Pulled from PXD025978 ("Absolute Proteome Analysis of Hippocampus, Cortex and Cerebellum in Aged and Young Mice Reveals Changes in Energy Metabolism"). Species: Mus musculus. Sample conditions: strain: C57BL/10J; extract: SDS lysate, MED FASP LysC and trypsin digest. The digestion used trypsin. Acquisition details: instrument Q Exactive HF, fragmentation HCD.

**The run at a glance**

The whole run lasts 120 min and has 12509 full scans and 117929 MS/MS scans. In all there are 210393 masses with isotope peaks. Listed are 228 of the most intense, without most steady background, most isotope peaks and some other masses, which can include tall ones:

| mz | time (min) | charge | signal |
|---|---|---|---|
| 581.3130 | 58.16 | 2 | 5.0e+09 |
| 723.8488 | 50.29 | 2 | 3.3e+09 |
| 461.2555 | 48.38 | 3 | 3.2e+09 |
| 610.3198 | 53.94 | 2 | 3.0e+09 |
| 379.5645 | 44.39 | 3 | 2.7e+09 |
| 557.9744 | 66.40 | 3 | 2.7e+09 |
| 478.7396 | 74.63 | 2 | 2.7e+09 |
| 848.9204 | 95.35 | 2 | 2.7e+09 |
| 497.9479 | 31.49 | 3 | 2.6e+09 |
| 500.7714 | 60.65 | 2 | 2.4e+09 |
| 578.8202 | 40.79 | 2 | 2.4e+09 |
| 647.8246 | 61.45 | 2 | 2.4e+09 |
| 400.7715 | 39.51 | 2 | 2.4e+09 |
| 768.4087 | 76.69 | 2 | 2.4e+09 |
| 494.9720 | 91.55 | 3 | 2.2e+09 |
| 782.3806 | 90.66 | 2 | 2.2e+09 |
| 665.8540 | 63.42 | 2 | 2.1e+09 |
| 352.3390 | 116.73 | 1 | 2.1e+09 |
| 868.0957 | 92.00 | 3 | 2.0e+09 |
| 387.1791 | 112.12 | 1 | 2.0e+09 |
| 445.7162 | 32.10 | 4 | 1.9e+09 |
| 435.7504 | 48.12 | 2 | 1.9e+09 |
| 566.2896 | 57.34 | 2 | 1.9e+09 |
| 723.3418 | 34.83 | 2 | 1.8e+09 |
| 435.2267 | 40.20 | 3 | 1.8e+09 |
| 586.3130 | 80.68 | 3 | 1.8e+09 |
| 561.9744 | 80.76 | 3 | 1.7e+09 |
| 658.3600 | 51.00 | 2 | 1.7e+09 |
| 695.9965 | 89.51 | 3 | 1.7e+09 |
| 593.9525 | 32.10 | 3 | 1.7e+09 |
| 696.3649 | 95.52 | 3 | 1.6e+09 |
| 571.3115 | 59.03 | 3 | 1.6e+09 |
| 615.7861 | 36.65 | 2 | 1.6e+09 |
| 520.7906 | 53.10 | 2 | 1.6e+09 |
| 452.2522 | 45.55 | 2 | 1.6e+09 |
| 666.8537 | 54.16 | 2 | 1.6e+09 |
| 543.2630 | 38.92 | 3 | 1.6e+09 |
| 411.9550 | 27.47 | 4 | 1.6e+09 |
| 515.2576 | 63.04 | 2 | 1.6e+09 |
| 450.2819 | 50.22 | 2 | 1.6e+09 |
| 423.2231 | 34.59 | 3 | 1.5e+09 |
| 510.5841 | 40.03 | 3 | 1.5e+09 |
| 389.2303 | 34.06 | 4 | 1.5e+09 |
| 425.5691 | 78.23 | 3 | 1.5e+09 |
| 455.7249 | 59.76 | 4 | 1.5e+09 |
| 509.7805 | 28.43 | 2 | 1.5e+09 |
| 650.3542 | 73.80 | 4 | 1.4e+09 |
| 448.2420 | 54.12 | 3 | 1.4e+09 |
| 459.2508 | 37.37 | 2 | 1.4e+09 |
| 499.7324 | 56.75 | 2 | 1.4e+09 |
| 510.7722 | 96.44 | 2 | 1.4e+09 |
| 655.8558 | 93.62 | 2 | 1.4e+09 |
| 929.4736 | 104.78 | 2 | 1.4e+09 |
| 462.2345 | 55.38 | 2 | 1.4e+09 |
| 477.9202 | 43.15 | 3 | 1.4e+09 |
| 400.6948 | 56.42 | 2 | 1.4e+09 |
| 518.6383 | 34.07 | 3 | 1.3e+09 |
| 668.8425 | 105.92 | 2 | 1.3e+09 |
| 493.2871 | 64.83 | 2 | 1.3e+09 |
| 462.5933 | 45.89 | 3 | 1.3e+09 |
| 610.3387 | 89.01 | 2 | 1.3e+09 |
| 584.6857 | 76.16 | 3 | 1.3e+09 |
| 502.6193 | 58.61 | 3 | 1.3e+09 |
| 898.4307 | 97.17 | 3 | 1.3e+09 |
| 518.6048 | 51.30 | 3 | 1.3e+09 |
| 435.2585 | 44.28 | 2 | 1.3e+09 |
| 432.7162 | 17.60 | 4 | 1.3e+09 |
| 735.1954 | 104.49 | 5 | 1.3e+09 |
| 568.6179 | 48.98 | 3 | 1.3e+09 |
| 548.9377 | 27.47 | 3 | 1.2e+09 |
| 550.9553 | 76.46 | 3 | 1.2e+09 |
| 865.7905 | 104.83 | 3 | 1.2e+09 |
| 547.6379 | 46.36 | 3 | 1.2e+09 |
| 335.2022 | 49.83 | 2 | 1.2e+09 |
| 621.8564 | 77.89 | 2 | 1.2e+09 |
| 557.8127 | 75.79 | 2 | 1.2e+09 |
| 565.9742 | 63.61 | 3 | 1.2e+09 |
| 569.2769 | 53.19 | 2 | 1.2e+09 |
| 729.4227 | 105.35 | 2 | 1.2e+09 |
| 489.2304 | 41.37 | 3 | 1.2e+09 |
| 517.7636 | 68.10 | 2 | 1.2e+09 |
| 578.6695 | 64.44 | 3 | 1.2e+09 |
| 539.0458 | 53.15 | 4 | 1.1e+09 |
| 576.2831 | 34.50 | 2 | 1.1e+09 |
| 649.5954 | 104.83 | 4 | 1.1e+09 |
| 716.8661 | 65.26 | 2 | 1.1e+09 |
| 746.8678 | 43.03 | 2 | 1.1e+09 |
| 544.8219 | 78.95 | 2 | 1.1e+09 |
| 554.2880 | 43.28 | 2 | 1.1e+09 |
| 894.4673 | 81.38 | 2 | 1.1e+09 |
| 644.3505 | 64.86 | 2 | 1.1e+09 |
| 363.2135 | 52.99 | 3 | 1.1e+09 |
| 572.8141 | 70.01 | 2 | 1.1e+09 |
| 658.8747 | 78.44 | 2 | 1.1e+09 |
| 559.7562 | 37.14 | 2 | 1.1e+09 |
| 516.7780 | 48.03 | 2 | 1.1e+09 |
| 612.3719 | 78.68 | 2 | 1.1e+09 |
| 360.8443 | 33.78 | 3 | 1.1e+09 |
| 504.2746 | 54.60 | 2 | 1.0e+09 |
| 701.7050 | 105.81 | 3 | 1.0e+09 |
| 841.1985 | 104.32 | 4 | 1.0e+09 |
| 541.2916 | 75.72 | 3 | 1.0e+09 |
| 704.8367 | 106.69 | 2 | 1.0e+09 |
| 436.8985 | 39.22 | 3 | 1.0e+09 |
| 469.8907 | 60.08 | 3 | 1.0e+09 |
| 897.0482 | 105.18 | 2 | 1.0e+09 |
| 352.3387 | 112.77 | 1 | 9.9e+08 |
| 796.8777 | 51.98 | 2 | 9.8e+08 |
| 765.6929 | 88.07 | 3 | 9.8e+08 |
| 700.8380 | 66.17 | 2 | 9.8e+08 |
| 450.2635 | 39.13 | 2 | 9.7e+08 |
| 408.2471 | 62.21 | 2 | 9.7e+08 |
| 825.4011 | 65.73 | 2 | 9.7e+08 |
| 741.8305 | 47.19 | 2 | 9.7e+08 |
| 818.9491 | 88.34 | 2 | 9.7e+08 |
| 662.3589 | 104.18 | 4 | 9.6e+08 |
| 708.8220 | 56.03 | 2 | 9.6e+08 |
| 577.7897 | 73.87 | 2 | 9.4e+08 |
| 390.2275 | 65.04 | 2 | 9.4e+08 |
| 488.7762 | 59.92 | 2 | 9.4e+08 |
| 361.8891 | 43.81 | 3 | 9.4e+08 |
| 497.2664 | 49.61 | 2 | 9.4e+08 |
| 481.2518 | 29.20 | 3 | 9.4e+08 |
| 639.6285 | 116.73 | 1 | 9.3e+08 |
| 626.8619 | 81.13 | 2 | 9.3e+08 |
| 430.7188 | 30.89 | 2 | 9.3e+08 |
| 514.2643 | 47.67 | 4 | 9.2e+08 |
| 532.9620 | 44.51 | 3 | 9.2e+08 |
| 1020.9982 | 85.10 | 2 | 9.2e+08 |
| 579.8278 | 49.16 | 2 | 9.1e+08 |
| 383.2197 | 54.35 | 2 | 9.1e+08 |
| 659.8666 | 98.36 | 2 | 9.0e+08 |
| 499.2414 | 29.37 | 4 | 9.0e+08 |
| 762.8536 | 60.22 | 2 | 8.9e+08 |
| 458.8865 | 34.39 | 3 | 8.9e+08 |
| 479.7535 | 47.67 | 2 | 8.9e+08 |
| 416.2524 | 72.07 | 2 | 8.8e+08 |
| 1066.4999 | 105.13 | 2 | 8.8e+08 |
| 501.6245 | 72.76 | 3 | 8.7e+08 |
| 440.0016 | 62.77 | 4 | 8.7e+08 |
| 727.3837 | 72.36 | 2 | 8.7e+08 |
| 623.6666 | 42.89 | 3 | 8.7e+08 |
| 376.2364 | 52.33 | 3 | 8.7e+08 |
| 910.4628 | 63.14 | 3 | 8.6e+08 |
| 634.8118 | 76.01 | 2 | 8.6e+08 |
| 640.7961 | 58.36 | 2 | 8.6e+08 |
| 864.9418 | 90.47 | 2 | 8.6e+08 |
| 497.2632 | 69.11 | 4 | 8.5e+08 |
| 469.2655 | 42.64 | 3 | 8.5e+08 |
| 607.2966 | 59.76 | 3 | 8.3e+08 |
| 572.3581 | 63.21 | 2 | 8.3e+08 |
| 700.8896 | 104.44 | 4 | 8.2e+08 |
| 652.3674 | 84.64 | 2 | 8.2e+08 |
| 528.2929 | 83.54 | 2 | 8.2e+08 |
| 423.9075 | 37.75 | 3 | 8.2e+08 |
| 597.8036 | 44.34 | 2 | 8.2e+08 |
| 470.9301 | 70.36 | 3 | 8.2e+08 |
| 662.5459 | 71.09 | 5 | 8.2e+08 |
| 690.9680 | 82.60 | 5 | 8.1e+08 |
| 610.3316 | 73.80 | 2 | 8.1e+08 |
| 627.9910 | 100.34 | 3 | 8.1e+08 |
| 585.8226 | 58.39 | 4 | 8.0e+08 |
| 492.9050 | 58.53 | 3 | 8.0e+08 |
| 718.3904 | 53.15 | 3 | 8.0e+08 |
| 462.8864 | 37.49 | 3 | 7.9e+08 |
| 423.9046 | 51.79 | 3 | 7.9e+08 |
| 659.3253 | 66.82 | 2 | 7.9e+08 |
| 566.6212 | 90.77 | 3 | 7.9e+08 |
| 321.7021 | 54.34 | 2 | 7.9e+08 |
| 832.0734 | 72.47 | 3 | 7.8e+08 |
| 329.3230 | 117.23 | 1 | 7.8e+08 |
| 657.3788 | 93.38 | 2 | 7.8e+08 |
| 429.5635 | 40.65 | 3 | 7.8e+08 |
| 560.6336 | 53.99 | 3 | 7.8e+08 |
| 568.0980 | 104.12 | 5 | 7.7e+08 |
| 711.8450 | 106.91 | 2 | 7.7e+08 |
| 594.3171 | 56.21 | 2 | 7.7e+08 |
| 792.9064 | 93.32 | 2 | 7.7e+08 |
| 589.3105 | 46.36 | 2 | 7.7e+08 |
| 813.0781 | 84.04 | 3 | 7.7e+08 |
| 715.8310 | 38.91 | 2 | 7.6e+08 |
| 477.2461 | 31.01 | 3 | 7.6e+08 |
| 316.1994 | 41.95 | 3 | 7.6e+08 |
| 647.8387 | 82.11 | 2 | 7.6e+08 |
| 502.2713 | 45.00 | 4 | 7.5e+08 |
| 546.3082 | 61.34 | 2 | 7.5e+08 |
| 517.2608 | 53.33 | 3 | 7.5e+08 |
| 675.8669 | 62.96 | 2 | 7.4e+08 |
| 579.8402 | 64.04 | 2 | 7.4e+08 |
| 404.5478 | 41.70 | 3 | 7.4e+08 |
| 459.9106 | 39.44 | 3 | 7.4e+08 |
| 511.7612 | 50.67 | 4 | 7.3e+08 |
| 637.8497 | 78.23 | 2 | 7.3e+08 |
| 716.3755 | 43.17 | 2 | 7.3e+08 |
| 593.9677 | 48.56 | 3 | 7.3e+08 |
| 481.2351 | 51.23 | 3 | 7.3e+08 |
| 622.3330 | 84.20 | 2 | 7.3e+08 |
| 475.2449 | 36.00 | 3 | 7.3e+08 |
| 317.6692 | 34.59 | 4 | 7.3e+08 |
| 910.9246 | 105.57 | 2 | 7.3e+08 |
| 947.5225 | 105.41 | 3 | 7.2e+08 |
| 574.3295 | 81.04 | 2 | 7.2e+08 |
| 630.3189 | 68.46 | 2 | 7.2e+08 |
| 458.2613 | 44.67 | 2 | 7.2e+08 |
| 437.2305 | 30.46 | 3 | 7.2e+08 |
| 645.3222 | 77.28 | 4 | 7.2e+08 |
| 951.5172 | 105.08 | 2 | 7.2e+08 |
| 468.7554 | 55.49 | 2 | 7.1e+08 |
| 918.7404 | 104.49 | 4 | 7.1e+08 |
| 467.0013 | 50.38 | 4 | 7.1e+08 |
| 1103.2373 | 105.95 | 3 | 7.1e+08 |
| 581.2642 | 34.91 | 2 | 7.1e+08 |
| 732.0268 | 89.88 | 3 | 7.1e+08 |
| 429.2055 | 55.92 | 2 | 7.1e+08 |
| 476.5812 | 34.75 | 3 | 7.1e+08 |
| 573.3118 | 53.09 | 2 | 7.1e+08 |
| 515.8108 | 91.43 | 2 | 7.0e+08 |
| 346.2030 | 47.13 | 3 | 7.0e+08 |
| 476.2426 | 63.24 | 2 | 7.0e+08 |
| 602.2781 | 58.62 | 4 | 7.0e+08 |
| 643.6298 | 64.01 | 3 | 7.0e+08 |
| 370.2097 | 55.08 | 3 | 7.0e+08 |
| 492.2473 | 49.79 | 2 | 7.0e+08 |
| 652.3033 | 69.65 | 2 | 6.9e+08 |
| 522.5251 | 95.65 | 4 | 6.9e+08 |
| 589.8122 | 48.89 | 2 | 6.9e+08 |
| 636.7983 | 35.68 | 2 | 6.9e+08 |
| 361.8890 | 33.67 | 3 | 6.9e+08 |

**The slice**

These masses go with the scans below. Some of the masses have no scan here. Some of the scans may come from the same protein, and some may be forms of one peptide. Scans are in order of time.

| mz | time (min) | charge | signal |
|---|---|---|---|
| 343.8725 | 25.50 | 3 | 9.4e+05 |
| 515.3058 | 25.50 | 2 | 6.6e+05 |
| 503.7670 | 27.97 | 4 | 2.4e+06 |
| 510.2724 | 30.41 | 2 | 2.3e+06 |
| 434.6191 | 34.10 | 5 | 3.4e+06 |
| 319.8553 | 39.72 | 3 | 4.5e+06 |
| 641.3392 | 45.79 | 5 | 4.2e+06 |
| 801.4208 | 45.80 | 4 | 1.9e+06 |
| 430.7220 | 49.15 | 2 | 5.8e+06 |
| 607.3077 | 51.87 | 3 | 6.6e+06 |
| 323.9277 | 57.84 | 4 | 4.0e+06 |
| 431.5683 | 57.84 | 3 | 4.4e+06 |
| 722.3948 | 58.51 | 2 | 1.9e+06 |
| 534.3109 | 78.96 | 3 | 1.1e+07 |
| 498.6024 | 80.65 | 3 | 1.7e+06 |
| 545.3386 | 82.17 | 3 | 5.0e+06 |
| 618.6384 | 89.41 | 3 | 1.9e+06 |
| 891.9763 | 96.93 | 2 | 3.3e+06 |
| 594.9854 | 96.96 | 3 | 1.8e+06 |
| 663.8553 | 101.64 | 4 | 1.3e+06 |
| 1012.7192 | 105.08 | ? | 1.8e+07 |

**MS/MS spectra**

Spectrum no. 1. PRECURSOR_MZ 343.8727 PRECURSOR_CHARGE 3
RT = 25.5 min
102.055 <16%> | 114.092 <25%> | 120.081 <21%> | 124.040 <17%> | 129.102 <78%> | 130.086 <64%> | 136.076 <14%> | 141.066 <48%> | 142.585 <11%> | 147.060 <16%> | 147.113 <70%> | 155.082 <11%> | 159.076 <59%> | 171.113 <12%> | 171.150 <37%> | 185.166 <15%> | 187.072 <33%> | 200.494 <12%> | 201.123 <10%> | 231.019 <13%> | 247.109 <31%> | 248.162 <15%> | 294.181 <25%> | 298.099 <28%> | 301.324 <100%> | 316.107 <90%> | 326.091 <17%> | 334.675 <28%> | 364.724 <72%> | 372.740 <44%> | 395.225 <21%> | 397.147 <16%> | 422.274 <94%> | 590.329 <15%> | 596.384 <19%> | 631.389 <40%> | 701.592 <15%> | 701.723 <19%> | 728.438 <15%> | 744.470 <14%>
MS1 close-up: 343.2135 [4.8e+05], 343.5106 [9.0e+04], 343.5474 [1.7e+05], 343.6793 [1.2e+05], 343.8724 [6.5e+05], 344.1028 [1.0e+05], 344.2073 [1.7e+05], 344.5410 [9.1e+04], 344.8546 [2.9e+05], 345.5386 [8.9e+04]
Peaks accounted for: 102.055 is immonium E, 129.102 is y1-H2O, 130.086 is y1-NH3, 147.113 is y1, 159.076 is a2, 187.072 is b2, 248.162 is y2, 372.740 is y6²⁺, 422.274 is y7²⁺, 631.389 is y5, 744.470 is y6
Peptide: GEVLRVQTK - 99%
Source protein: Actin-binding LIM protein 1 (Ablim1, Q8K4G5)

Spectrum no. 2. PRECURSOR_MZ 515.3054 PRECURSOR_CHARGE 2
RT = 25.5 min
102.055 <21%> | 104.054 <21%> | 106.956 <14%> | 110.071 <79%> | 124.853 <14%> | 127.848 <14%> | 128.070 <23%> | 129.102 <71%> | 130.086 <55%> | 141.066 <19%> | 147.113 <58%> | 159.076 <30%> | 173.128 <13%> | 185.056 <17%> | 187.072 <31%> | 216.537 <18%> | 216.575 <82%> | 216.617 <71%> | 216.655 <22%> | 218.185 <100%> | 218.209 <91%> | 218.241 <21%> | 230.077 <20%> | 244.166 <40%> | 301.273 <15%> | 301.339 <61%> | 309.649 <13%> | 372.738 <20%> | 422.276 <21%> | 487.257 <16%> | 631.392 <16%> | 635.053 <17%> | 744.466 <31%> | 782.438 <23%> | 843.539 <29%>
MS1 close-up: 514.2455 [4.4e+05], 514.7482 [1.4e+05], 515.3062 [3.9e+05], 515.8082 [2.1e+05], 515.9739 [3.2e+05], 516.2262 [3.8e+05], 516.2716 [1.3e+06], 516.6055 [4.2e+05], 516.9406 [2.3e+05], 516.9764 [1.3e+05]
The same neutral mass as scan 1, in a different charge state and at about the same time. The peaks in common include that scan's b2, y1, y5, y6, y6²⁺ and y7²⁺.
Peaks accounted for: 102.055 is immonium E, 129.102 is y1-H2O, 130.086 is y1-NH3, 147.113 is y1, 159.076 is a2, 187.072 is b2, 372.738 is y6²⁺, 422.276 is y7²⁺, 631.392 is y5, 744.466 is y6, 782.438 is b7, 843.539 is y7
Peptide: GEVLRVQTK - 99%
Source protein: Actin-binding LIM protein 1 (Ablim1, Q8K4G5)

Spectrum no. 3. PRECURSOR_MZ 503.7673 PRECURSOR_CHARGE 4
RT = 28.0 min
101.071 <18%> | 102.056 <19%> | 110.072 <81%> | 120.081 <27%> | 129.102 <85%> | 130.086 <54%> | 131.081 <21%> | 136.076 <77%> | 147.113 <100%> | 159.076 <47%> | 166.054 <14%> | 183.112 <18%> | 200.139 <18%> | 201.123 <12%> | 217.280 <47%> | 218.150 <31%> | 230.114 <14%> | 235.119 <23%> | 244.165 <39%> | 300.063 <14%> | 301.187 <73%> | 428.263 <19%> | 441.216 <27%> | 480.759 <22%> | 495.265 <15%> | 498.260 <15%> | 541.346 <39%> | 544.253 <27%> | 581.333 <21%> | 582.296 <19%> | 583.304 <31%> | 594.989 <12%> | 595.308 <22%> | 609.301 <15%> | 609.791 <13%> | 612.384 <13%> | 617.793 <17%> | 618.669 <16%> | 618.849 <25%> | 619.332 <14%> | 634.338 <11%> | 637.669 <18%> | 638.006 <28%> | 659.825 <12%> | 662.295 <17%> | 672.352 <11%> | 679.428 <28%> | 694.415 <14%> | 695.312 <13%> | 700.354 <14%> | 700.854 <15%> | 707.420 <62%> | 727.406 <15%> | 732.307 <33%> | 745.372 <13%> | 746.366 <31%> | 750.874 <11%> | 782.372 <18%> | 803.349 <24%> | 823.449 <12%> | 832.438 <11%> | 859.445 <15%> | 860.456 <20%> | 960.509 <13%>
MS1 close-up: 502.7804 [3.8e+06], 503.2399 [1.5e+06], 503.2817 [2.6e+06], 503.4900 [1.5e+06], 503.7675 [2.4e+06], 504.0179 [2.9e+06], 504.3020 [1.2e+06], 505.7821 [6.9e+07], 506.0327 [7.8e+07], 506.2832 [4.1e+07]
Peaks accounted for: 101.071 is immonium Q, 102.056 is immonium E, 110.072 is immonium H, 129.102 is y1-H2O, 130.086 is y1-NH3, 131.081 is a2, 136.076 is immonium Y, 147.113 is y1, 159.076 is b2, 200.139 is y2-H2O, 201.123 is y2-NH3, 218.150 is y2, 230.114 is b3, 480.759 is y8²⁺, 581.333 is y5, 594.989 is y15³⁺, 595.308 is b11²⁺, 618.669 is y16³⁺, 634.338 is y11²⁺, 637.669 is y17³⁺, 638.006 is y17³⁺ M+1, 659.825 is b12²⁺, 694.415 is y6, 745.372 is b7, 750.874 is b14-H2O²⁺, 823.449 is y7, 960.509 is y8
Peptide: TGALQHHHAVHEISYIAK - 99%
Source protein: Disabled homolog 1 (Dab1, P97318)

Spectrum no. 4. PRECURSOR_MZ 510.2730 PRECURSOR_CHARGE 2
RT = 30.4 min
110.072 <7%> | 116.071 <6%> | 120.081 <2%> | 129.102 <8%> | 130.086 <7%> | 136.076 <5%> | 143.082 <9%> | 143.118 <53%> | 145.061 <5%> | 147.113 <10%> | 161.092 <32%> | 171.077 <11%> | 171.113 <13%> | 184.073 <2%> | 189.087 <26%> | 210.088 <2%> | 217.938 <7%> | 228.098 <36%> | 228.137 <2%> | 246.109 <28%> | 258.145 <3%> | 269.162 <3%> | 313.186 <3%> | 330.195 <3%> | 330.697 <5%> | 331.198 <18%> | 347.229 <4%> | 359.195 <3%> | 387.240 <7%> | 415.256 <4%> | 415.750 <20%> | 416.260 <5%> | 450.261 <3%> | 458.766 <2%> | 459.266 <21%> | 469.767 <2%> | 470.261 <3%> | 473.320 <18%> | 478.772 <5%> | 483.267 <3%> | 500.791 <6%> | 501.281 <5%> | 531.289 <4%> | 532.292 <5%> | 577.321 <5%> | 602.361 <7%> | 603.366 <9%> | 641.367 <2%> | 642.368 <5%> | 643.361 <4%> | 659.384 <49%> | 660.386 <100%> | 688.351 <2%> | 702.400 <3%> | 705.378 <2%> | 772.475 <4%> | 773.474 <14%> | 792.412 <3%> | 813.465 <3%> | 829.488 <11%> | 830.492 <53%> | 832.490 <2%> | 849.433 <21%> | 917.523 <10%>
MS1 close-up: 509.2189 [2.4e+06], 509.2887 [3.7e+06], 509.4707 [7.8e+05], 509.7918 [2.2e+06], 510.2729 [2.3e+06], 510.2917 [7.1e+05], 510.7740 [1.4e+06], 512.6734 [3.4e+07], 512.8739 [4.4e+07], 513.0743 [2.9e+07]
Peaks accounted for: 129.102 is y1-H2O, 130.086 is y1-NH3, 143.118 is a2, 147.113 is y1, 171.113 is b2, 228.137 is b3, 347.229 is y3, 577.321 is y5, 688.351 is y6-NH3, 705.378 is y6, 792.412 is y7, 849.433 is y8
Peptide: GLGSQTESLK - 99%
Source protein: Disco interacting protein 2 homolog C (Dip2c, E9PWR4)

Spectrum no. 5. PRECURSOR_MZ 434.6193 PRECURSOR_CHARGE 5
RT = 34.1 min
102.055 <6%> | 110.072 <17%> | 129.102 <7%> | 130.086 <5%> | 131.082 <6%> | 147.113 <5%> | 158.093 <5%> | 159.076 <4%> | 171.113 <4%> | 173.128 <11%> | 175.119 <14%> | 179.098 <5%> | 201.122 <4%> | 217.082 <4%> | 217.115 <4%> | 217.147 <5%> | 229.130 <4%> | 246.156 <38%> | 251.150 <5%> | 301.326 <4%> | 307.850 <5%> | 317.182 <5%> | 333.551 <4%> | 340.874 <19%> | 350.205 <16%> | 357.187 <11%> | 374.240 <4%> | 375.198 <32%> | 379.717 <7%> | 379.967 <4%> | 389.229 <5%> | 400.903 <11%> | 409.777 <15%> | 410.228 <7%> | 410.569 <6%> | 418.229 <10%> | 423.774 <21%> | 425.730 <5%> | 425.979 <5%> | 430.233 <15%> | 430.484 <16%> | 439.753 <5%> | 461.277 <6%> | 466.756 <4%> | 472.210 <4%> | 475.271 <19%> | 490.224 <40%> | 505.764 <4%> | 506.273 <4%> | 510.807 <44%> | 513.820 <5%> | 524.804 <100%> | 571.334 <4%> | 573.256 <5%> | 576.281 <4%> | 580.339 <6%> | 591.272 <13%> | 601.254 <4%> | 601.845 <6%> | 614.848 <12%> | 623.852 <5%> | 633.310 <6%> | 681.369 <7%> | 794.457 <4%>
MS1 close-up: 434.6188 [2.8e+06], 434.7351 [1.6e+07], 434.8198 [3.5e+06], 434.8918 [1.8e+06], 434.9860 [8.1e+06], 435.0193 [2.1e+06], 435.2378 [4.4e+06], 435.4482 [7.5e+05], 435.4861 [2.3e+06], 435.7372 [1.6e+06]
Peaks accounted for: 110.072 is immonium H, 129.102 is y1-H2O, 130.086 is y1-NH3, 131.082 is a2, 147.113 is y1, 159.076 is b2, 217.115 is y2-NH3, 375.198 is b7²⁺, 418.229 is y4, 430.233 is b5, 633.310 is y18³⁺
Peptide: ASLASRYDSPLHSASHAPSSK - 90%
Source protein: Actin-binding LIM protein 1 (Ablim1, Q8K4G5)

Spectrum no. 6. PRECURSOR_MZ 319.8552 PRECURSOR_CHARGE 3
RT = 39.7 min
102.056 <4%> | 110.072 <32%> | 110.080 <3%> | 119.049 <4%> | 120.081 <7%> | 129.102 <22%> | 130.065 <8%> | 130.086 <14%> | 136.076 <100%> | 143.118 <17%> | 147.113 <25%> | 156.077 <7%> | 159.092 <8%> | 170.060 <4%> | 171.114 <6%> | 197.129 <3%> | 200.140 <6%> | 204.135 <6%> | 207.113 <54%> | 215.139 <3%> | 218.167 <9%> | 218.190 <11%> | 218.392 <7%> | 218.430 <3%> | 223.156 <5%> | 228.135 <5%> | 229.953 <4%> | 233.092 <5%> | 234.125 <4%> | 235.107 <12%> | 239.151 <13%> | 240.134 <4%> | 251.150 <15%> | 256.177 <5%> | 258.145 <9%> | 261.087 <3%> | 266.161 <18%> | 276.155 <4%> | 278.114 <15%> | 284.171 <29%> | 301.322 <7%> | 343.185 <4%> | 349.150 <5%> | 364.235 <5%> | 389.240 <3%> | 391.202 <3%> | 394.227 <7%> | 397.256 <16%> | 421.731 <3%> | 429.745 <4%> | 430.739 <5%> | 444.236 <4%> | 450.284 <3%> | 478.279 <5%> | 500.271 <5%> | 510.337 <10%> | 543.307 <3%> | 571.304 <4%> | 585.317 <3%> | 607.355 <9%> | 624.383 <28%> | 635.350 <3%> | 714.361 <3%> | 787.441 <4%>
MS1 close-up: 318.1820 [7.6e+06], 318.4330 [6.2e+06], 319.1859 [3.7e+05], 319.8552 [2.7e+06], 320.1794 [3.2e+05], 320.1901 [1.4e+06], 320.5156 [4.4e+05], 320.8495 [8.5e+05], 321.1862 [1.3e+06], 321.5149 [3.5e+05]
Peaks accounted for: 110.072 is immonium H, 129.102 is y1-H2O, 130.086 is y1-NH3, 136.076 is immonium Y, 143.118 is a2, 147.113 is y1, 171.114 is b2, 200.140 is int. NI-CO, 207.113 is int. AY-CO, 223.156 is int. LH-CO, 228.135 is int. NI, 235.107 is int. AY, 251.150 is int. LH, 266.161 is y2-H2O, 278.114 is int. YN, 284.171 is y2, 349.150 is int. AYN, 364.235 is int. ILH, 394.227 is y6²⁺, 397.256 is y3, 429.745 is y7²⁺, 478.279 is int. NILH, 510.337 is y4, 607.355 is y5-NH3, 624.383 is y5, 787.441 is y6
Peptide: VAYNILHK - 99%
Source protein: Disco interacting protein 2 homolog C (Dip2c, E9PWR4)

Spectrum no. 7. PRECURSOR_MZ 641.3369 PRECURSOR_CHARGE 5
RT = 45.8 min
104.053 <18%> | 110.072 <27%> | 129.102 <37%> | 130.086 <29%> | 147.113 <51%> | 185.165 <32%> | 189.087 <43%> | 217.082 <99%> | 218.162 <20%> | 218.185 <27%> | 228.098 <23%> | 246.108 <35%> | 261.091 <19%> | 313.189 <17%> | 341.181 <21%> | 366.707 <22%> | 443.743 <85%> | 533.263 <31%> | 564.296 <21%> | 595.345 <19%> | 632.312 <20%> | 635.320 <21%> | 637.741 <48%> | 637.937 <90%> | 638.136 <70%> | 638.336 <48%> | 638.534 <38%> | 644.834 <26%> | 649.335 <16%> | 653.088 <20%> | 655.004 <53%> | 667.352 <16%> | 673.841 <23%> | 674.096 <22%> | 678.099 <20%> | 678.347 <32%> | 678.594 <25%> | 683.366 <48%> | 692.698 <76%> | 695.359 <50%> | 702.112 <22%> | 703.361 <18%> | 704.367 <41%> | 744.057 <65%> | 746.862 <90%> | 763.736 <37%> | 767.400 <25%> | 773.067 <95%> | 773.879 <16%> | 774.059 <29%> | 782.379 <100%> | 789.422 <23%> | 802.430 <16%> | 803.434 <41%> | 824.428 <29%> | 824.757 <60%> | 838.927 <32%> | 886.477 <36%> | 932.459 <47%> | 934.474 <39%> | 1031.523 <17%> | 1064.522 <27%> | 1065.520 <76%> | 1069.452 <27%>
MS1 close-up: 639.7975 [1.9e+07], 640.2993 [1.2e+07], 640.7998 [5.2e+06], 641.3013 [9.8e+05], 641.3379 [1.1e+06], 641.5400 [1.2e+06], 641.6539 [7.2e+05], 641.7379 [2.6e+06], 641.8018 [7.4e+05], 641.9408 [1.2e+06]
Peaks accounted for: 110.072 is immonium H, 129.102 is y1-H2O, 130.086 is y1-NH3, 147.113 is y1, 366.707 is y6²⁺, 443.743 is y8²⁺, 564.296 is y11²⁺, 595.345 is y5, 637.741 is p-H2O⁵⁺, 637.937 is p-NH3⁵⁺, 638.136 is p-NH3⁵⁺ M+1, 638.336 is p-NH3⁵⁺ M+2, 638.534 is p-NH3⁵⁺ M+3, 655.004 is b18³⁺, 692.698 is b19³⁺, 744.057 is b21³⁺, 773.067 is b22³⁺, 789.422 is y7, 824.428 is b24³⁺, 824.757 is b24³⁺ M+1, 886.477 is y8
Peptide: LRPTRTSSESIYSRPGSSIPGSPGHTIYAK - 90%
Source protein: a variant or close relative of Actin-binding LIM protein 1 (Ablim1, Q8K4G5)

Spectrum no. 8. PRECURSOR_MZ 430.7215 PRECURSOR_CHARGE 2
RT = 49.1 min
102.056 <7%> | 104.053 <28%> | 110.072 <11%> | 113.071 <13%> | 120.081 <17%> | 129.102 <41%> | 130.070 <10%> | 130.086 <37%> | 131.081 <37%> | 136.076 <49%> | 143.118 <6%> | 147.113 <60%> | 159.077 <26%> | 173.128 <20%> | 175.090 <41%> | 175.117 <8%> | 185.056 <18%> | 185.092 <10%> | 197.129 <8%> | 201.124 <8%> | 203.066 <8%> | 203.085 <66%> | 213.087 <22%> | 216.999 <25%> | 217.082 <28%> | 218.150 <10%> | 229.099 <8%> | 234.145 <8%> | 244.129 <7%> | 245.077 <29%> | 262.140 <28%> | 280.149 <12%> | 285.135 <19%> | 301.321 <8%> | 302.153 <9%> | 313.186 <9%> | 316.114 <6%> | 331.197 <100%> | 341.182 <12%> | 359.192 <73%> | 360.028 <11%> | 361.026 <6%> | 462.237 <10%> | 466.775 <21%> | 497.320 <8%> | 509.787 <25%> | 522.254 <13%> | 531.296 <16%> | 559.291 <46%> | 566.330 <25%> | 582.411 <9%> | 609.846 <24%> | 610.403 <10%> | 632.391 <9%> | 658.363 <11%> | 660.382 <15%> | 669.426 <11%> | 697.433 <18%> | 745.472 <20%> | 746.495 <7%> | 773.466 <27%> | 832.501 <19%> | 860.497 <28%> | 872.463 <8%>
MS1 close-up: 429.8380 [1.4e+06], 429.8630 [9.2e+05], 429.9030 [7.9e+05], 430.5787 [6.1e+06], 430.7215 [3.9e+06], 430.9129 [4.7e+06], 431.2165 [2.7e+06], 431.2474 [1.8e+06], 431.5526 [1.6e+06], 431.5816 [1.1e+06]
Peaks accounted for: 104.053 is immonium M, 129.102 is y1-H2O, 130.086 is y1-NH3, 147.113 is y1, 175.090 is a2, 203.085 is b2, 234.145 is y2, 280.149 is y5²⁺, 302.153 is b3, 313.186 is y3-H2O, 331.197 is y3, 462.237 is y4, 559.291 is y5, 658.363 is y6
Peptide: MAVPMPSK - 99%
Source protein: Disco interacting protein 2 homolog C (Dip2c, E9PWR4)

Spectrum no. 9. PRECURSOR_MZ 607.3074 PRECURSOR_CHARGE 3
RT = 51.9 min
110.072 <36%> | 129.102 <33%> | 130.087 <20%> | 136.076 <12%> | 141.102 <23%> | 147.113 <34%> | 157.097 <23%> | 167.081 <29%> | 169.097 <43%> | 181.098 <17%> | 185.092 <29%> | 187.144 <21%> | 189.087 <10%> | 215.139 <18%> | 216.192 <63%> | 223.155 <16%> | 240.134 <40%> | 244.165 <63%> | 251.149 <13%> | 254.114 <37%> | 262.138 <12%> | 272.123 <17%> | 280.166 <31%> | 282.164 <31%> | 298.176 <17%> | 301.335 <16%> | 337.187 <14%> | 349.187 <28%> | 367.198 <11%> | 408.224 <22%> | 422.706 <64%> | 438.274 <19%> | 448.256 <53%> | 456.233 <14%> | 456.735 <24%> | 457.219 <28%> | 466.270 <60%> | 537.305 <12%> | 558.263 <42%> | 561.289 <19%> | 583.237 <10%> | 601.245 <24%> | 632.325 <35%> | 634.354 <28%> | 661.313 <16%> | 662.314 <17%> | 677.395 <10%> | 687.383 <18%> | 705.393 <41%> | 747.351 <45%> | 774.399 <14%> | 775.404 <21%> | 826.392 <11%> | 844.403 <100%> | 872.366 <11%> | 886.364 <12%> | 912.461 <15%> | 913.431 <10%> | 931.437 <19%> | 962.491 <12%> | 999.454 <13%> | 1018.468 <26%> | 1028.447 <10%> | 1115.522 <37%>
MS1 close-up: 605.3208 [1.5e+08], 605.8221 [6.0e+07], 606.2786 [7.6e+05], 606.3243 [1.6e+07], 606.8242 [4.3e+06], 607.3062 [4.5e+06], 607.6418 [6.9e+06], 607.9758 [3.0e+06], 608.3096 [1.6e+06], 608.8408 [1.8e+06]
Peaks accounted for: none
Peptide: no reliable match

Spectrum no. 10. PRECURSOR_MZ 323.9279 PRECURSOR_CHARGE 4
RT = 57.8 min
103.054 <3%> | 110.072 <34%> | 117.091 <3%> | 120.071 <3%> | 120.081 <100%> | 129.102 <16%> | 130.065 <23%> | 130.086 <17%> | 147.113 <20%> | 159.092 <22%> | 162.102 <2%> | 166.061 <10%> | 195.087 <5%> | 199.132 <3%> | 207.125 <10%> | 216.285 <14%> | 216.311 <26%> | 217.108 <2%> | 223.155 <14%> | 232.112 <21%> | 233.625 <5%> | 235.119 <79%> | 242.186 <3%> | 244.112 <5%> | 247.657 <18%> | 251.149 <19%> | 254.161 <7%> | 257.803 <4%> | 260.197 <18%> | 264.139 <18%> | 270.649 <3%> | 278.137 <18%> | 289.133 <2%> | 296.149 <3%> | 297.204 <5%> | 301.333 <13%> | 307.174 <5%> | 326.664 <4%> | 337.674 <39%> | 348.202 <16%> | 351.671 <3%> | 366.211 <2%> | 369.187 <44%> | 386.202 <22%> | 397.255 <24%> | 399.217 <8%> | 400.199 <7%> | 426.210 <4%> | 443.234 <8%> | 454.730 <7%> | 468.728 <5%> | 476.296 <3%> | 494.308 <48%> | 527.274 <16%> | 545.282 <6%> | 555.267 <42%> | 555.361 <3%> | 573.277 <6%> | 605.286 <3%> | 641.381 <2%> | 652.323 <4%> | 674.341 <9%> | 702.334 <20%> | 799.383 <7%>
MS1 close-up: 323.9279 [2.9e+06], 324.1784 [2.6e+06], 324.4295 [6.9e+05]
Peaks accounted for: 110.072 is immonium H, 120.081 is immonium F, 129.102 is y1-H2O, 130.086 is y1-NH3, 147.113 is y1, 159.092 is immonium W, 199.132 is y3²⁺, 233.625 is b4²⁺, 242.186 is y2-H2O, 247.657 is y4²⁺, 260.197 is y2, 326.664 is b5²⁺, 348.202 is int. PHI, 369.187 is int. PRD, 397.255 is y3, 399.217 is y9³⁺, 400.199 is b6²⁺, 476.296 is y4-H2O, 494.308 is y4, 555.267 is int. PRDW, 605.286 is int. RDWF, 641.381 is y5, 652.323 is b5, 702.334 is int. PRDWF, 799.383 is b6
Peptide: PPRDWFPHIK - 99%
Source protein: Disco interacting protein 2 homolog C (Dip2c, E9PWR4)

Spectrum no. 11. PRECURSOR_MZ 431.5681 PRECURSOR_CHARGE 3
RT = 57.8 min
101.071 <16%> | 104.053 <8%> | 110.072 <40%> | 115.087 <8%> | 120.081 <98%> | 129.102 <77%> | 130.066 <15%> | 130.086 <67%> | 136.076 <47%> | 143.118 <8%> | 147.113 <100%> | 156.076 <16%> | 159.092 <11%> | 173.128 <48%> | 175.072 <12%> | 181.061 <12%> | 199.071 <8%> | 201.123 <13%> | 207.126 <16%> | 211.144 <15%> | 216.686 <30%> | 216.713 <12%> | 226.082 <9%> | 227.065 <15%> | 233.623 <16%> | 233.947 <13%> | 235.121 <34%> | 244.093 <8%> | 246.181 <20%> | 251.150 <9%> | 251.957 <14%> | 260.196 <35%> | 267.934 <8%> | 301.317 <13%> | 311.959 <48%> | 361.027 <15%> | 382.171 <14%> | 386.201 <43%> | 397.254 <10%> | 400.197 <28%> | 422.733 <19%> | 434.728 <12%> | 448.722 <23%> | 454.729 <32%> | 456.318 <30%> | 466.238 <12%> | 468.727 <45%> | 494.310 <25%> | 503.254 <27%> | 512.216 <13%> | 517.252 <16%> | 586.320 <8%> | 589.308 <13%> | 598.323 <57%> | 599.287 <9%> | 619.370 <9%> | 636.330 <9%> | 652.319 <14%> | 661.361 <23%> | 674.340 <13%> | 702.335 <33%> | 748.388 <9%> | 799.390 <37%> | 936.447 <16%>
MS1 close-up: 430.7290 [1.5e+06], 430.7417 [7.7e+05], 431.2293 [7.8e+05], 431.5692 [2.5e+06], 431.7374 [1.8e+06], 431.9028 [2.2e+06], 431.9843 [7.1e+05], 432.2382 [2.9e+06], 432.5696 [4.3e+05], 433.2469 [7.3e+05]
The same neutral mass as scan 10, at another charge and at about the same time. The peaks in common include scan 10's b4²⁺, b5, b6, b6²⁺, y1, y2, y3 and y4.
Peaks accounted for: 110.072 is immonium H, 120.081 is immonium F, 129.102 is y1-H2O, 130.086 is y1-NH3, 147.113 is y1, 159.092 is immonium W, 233.623 is b4²⁺, 260.196 is y2, 397.254 is y3, 400.197 is b6²⁺, 448.722 is b7²⁺, 466.238 is b4, 494.310 is y4, 517.252 is b8²⁺, 589.308 is y9-H2O²⁺, 598.323 is y9²⁺, 652.319 is b5, 702.335 is int. PRDWF, 799.390 is b6
Peptide: PPRDWFPHIK - 99%
Source protein: Disco interacting protein 2 homolog C (Dip2c, E9PWR4)

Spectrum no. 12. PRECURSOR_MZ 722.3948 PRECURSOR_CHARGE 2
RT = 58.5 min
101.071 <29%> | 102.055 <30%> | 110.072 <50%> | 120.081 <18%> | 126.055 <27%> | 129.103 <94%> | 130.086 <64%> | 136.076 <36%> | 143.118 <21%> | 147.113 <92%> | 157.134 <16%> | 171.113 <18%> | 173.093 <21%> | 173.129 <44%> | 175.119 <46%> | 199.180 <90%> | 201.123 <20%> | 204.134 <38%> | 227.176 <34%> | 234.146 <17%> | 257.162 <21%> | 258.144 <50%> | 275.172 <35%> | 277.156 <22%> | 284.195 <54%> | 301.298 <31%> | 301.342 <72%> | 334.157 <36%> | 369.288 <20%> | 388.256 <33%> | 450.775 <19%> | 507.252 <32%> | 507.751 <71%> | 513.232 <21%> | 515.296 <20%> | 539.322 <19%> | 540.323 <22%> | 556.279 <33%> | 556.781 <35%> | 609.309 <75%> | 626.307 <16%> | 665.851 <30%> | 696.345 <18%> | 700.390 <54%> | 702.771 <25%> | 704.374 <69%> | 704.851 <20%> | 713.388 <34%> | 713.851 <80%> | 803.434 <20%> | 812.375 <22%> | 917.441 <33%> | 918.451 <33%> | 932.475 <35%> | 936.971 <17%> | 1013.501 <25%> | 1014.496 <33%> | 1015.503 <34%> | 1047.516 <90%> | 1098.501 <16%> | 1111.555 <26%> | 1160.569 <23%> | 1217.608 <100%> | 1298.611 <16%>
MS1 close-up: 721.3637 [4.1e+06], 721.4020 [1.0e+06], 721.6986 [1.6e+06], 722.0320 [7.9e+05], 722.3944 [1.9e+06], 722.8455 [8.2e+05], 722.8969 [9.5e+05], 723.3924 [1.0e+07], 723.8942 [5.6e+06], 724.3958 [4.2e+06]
Peaks accounted for: 102.055 is immonium E, 129.103 is y1-H2O, 130.086 is y1-NH3, 147.113 is y1, 199.180 is a2, 227.176 is b2, 258.144 is int. VSA, 284.195 is b3, 609.309 is y12²⁺, 665.851 is y13²⁺, 704.374 is y7, 713.388 is p-H2O²⁺, 803.434 is y8, 932.475 is y9, 1047.516 is y10, 1160.569 is y11, 1217.608 is y12
Peptide: LIGIDEVSAARGDK - 99%
Source protein: Disabled homolog 1 (Dab1, P97318)

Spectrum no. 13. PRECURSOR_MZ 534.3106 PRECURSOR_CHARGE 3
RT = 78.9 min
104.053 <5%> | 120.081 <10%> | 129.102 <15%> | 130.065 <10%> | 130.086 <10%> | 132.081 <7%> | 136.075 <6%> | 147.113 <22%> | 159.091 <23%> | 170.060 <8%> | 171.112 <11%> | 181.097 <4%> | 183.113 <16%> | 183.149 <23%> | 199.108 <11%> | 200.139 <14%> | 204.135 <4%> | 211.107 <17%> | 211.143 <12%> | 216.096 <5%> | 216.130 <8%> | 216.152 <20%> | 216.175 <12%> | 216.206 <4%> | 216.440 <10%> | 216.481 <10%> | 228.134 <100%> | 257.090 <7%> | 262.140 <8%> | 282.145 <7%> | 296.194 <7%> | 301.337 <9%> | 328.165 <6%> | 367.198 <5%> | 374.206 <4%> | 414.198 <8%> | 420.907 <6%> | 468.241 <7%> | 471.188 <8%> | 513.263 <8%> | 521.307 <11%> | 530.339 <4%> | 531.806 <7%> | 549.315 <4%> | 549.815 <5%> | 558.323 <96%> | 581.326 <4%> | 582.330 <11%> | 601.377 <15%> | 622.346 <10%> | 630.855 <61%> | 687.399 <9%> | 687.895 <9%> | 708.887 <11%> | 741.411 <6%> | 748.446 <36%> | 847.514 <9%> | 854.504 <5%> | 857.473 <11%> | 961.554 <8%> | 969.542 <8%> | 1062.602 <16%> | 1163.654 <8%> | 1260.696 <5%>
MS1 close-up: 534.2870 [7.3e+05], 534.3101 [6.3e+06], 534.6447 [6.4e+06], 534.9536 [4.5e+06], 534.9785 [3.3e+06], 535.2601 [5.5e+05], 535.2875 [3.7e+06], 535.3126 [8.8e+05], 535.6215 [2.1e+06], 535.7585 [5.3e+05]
Peaks accounted for: 120.081 is immonium F, 129.102 is y1-H2O, 130.086 is y1-NH3, 147.113 is y1, 171.112 is int. PT-CO, 181.097 is int. PT-H2O, 183.149 is int. IP-CO, 199.108 is int. PT, 200.139 is a2, 211.107 is b2-NH3, 211.143 is int. IP, 216.096 is int. TN, 228.134 is b2, 414.198 is int. PTTN, 420.907 is y11³⁺, 513.263 is int. PTTNV, 521.307 is b5-H2O, 530.339 is y4, 531.806 is y9²⁺, 582.330 is y10²⁺, 601.377 is y5, 630.855 is y11²⁺, 687.399 is y12²⁺, 687.895 is y12²⁺ M+1, 748.446 is y6, 847.514 is y7, 961.554 is y8, 1062.602 is y9, 1163.654 is y10, 1260.696 is y11
Peptide: LNIPTTNVFANRLK - 99%
Source protein: Phosphoserine phosphatase (Psph, Q99LS3)

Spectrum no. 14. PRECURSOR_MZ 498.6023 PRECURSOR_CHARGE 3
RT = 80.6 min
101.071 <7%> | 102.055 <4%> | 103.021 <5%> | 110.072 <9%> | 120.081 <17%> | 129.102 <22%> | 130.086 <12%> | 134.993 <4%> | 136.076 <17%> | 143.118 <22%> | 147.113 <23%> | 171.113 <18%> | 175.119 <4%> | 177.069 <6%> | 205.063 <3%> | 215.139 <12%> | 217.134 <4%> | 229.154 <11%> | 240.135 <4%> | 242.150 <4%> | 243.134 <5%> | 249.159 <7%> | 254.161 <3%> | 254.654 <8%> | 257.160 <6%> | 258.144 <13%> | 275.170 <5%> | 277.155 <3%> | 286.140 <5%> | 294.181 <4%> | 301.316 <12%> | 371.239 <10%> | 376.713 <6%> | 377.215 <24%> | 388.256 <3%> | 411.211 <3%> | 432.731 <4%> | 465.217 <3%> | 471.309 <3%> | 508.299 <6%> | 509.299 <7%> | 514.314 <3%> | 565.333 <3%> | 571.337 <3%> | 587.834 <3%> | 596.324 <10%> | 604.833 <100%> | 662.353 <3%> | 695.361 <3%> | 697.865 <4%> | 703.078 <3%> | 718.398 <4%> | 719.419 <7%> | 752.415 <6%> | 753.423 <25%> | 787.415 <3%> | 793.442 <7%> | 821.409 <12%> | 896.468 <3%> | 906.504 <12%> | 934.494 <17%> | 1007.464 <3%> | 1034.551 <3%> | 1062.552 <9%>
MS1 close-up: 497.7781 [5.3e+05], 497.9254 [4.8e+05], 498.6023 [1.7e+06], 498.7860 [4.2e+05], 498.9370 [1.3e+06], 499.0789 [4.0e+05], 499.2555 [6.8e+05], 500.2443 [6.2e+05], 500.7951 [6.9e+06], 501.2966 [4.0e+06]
Peaks accounted for: 101.071 is immonium Q, 120.081 is immonium F, 129.102 is y1-H2O, 130.086 is y1-NH3, 143.118 is a2, 147.113 is y1, 171.113 is b2, 257.160 is y2-H2O, 258.144 is a3, 275.170 is y2, 286.140 is b3, 388.256 is y3, 514.314 is int. PRFI, 571.337 is int. PRFIG, 596.324 is y10-NH3²⁺, 604.833 is y10²⁺, 662.353 is y11²⁺, 695.361 is y6, 697.865 is y12²⁺, 718.398 is int. PRFIGF
Peptide: VADPRFIGFCIQK - 99%
Source protein: UDP-N-acetylhexosamine pyrophosphorylase (Uap1, Q91YN5)

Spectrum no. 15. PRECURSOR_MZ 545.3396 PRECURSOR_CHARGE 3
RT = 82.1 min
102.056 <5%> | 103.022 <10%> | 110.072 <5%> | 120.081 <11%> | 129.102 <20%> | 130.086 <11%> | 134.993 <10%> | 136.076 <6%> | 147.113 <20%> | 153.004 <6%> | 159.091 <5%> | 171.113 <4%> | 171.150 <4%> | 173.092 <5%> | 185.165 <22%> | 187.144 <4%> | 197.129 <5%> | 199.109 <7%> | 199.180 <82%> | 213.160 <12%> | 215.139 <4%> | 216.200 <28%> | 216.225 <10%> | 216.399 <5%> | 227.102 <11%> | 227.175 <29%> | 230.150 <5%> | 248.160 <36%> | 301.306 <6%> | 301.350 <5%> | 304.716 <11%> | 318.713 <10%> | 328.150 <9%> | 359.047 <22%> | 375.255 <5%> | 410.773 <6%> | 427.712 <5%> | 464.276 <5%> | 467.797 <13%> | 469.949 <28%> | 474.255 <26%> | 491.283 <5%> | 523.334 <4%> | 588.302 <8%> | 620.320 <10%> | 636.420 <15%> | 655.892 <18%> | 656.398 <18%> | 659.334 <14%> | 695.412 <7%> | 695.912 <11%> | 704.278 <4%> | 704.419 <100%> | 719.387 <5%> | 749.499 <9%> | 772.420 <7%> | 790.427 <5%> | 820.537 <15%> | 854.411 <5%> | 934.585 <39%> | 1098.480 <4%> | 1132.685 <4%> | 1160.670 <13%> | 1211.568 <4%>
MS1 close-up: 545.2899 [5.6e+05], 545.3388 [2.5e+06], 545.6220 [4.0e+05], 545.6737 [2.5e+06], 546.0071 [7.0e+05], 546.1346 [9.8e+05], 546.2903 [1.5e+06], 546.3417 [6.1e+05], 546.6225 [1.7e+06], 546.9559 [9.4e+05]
Peaks accounted for: 102.056 is immonium E, 129.102 is y1-H2O, 130.086 is y1-NH3, 147.113 is y1, 199.109 is int. PE-CO, 199.180 is a2, 227.102 is int. PE, 227.175 is b2, 230.150 is y2-H2O, 248.160 is y2, 318.713 is b6²⁺, 328.150 is int. PET, 375.255 is b7²⁺, 469.949 is y13³⁺, 474.255 is y4, 491.283 is y9-NH3²⁺, 523.334 is int. PGVRI, 588.302 is y5, 636.420 is b6, 655.892 is y12²⁺, 656.398 is y12²⁺ M+1, 659.334 is y6, 695.412 is y13-H2O²⁺, 695.912 is y13-NH3²⁺, 704.419 is y13²⁺, 749.499 is b7, 772.420 is y7
Peptide: ILPGVRIIIANPETK - 99%
Source protein: Disco interacting protein 2 homolog C (Dip2c, E9PWR4)

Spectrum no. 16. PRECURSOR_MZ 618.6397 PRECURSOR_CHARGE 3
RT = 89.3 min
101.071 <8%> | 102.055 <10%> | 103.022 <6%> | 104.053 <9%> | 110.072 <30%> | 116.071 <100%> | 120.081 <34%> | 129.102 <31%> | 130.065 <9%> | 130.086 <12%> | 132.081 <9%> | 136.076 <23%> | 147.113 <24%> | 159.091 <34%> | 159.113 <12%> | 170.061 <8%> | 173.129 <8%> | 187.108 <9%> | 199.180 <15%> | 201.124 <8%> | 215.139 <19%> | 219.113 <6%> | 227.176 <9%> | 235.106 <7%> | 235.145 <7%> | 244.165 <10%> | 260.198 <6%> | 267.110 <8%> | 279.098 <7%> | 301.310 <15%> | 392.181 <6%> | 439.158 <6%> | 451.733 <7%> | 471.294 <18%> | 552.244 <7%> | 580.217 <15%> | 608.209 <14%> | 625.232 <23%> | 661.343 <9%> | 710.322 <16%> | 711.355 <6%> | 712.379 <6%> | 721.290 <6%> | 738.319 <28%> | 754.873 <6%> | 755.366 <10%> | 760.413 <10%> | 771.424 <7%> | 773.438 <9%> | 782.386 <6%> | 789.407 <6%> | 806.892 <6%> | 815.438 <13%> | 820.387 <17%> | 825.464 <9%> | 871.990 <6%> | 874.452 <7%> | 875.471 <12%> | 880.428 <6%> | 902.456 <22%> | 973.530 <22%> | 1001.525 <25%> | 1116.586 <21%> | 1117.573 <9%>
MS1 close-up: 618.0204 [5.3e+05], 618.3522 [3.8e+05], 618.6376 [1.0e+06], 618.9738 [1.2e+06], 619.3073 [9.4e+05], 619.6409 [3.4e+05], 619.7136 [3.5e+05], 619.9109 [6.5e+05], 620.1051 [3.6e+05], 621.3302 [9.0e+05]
Peaks accounted for: 102.055 is immonium E, 104.053 is immonium M, 110.072 is immonium H, 116.071 is y1, 136.076 is immonium Y, 159.091 is immonium W, 215.139 is y2, 439.158 is int. GDEH, 625.232 is b5, 710.322 is a6, 738.319 is b6, 754.873 is b13²⁺, 760.413 is int. PYRIMV, 820.387 is b14²⁺, 875.471 is y7, 1001.525 is y9-H2O, 1116.586 is y10
Peptide: WGDEHIPGSPYRIMVP - 90%
Source protein: Filamin-A (Flna, Q8BTM8)

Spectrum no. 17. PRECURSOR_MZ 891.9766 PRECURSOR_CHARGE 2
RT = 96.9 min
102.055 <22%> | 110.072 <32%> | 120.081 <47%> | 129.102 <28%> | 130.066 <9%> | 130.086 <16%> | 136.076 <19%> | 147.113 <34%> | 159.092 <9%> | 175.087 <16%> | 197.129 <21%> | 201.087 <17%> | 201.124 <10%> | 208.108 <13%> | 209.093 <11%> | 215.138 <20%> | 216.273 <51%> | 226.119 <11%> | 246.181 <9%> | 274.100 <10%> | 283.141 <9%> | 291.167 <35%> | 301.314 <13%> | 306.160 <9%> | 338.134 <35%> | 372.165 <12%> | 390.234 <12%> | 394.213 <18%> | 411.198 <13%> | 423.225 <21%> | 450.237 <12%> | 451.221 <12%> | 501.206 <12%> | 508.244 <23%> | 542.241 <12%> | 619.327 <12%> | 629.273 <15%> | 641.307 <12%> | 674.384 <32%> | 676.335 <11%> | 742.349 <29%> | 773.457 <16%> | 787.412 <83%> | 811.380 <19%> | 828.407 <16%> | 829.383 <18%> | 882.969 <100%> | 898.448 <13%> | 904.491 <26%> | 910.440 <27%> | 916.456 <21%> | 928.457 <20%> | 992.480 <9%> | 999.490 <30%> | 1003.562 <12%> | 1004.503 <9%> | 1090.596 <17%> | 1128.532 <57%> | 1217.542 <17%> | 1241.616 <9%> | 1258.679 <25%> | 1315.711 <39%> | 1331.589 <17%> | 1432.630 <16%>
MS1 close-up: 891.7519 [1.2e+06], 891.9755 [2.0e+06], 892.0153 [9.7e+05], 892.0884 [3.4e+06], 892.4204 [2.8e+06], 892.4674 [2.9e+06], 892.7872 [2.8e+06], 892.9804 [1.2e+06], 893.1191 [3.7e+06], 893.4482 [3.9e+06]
Peaks accounted for: 102.055 is immonium E, 129.102 is y1-H2O, 130.086 is y1-NH3, 147.113 is y1, 208.108 is b2-H2O, 209.093 is b2-NH3, 226.119 is b2, 291.167 is y3, 338.134 is b3-NH3, 390.234 is y4, 450.237 is b4-H2O, 451.221 is b4-NH3, 508.244 is b5-NH3, 674.384 is y7, 676.335 is b7-NH3, 773.457 is y8, 882.969 is p-H2O²⁺, 904.491 is y9, 992.480 is b10-H2O, 1003.562 is y10, 1090.596 is y11, 1258.679 is y13, 1315.711 is y14
Peptide: QPEIGPASVMVGNLVSGK - 99%
Source protein: Disco interacting protein 2 homolog C (Dip2c, E9PWR4)

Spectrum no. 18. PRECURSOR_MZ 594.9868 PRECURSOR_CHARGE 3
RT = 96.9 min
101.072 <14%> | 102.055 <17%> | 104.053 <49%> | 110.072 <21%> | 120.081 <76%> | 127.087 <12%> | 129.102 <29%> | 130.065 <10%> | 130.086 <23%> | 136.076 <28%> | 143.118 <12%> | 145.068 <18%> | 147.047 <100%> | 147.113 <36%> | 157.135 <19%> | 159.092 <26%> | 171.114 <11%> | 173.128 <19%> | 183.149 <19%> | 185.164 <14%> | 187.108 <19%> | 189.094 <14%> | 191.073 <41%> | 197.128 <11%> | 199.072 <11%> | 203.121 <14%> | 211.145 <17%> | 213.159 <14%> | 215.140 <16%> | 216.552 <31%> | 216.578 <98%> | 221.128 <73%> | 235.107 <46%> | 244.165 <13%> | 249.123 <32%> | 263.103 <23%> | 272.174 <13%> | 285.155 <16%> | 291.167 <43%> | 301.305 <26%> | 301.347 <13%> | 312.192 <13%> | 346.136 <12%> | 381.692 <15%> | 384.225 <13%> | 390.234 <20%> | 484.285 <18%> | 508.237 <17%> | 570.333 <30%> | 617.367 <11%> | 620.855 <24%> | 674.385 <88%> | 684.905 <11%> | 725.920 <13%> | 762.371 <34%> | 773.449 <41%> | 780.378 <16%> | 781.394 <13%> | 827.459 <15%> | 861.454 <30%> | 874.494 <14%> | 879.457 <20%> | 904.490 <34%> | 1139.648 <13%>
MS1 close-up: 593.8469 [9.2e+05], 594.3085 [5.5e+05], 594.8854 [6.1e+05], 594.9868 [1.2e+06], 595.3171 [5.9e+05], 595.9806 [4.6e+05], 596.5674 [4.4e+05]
Same neutral mass as scan 17, in a different charge state and at about the same time. Shared peaks include that scan's y1, y3, y4, y7, y8 and y9.
Peaks accounted for: 101.072 is a1, 102.055 is immonium E, 104.053 is immonium M, 129.102 is y1-H2O, 130.086 is y1-NH3, 147.113 is y1, 187.108 is y2-NH3, 285.155 is int. GNL, 291.167 is y3, 384.225 is int. VGNL, 390.234 is y4, 508.237 is b5-NH3, 617.367 is y6, 674.385 is y7, 762.371 is b8-H2O, 773.449 is y8, 780.378 is b8, 861.454 is b9-H2O, 879.457 is b9, 904.490 is y9
Peptide: QPEIGPASVMVGNLVSGK - 90%
Source protein: Disco interacting protein 2 homolog C (Dip2c, E9PWR4)

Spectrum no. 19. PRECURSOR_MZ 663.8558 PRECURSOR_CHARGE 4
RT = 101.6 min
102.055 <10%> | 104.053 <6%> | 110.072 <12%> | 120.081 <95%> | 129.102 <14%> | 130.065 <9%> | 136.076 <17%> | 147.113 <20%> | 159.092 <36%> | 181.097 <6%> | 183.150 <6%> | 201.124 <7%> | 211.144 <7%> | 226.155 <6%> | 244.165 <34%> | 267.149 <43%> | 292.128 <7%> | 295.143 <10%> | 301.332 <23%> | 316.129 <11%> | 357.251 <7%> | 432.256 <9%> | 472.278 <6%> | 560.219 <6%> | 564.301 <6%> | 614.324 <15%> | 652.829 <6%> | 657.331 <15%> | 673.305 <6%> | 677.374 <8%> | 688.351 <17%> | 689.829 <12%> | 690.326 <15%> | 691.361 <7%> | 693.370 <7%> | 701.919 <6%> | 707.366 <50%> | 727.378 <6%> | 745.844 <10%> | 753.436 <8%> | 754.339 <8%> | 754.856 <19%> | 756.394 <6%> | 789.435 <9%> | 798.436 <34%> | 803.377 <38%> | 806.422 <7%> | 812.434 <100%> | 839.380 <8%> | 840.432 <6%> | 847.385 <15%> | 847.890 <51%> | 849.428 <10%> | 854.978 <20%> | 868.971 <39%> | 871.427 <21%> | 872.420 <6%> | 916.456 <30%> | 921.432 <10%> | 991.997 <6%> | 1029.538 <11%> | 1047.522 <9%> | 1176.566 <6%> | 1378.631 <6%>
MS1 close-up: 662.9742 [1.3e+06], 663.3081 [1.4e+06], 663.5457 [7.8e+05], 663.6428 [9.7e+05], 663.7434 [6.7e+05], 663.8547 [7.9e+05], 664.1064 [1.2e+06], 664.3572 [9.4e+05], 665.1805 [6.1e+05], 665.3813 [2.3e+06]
Peaks accounted for: 102.055 is immonium E, 129.102 is y1-H2O, 147.113 is y1, 159.092 is immonium W, 183.150 is int. PL-CO, 211.144 is int. PL, 226.155 is y2-H2O, 244.165 is y2, 357.251 is y3, 472.278 is y4, 614.324 is b12²⁺, 657.331 is b7, 688.351 is y6, 707.366 is b13²⁺, 756.394 is b8, 803.377 is y7, 812.434 is b15²⁺, 868.971 is b16²⁺, 871.427 is b9, 916.456 is y8, 1029.538 is y9
Peptide: SREAAAAVDVRTWPLILDTDDLPK - 99%
Source protein: Disco interacting protein 2 homolog C (Dip2c, E9PWR4)

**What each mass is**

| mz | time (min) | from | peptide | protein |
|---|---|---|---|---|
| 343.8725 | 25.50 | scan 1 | GEVLRVQTK | Ablim1 |
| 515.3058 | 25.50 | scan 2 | GEVLRVQTK | Ablim1 |
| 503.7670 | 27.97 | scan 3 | TGALQHHHAVHEISYIAK | Dab1 |
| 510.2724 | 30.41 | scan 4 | GLGSQTESLK | Dip2c |
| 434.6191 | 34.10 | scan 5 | ASLASRYDSPLHSASHAPSSK | Ablim1 |
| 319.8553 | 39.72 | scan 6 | VAYNILHK | Dip2c |
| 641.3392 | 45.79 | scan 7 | LRPTRTSSESIYSRPGSSIPGSPGHTIYAK | a variant or close relative of Ablim1 |
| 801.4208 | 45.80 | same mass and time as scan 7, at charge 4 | LRPTRTSSESIYSRPGSSIPGSPGHTIYAK | a variant or close relative of Ablim1 |
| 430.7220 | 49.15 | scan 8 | MAVPMPSK | Dip2c |
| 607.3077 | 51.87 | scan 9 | no label | - |
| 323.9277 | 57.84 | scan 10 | PPRDWFPHIK | Dip2c |
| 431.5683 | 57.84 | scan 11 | PPRDWFPHIK | Dip2c |
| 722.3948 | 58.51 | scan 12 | LIGIDEVSAARGDK | Dab1 |
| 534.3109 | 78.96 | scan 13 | LNIPTTNVFANRLK | Psph |
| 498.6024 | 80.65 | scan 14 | VADPRFIGFCIQK | Uap1 |
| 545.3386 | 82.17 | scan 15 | ILPGVRIIIANPETK | Dip2c |
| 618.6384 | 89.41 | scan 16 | WGDEHIPGSPYRIMVP | Flna |
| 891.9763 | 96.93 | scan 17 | QPEIGPASVMVGNLVSGK | Dip2c |
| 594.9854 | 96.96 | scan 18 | QPEIGPASVMVGNLVSGK | Dip2c |
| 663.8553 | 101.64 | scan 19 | SREAAAAVDVRTWPLILDTDDLPK | Dip2c |
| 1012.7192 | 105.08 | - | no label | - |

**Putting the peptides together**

- Scans 1, 2, 5 and 7: 3 peptides of Actin-binding LIM protein 1 (Ablim1, Q8K4G5) or of its close relatives.
- Scans 3 and 12: 2 peptides of Disabled homolog 1 (Dab1, P97318). These scans cover residues 46-59 and 101-118 of its 588 residues.
- Scans 4, 6, 8, 10, 11, 15, 17, 18 and 19: 7 peptides of Disco interacting protein 2 homolog C (Dip2c, E9PWR4). These scans cover residues 108-115, 362-369, 479-488, 931-948, 1097-1120, 1243-1252 and 1350-1364 of its 1557 residues.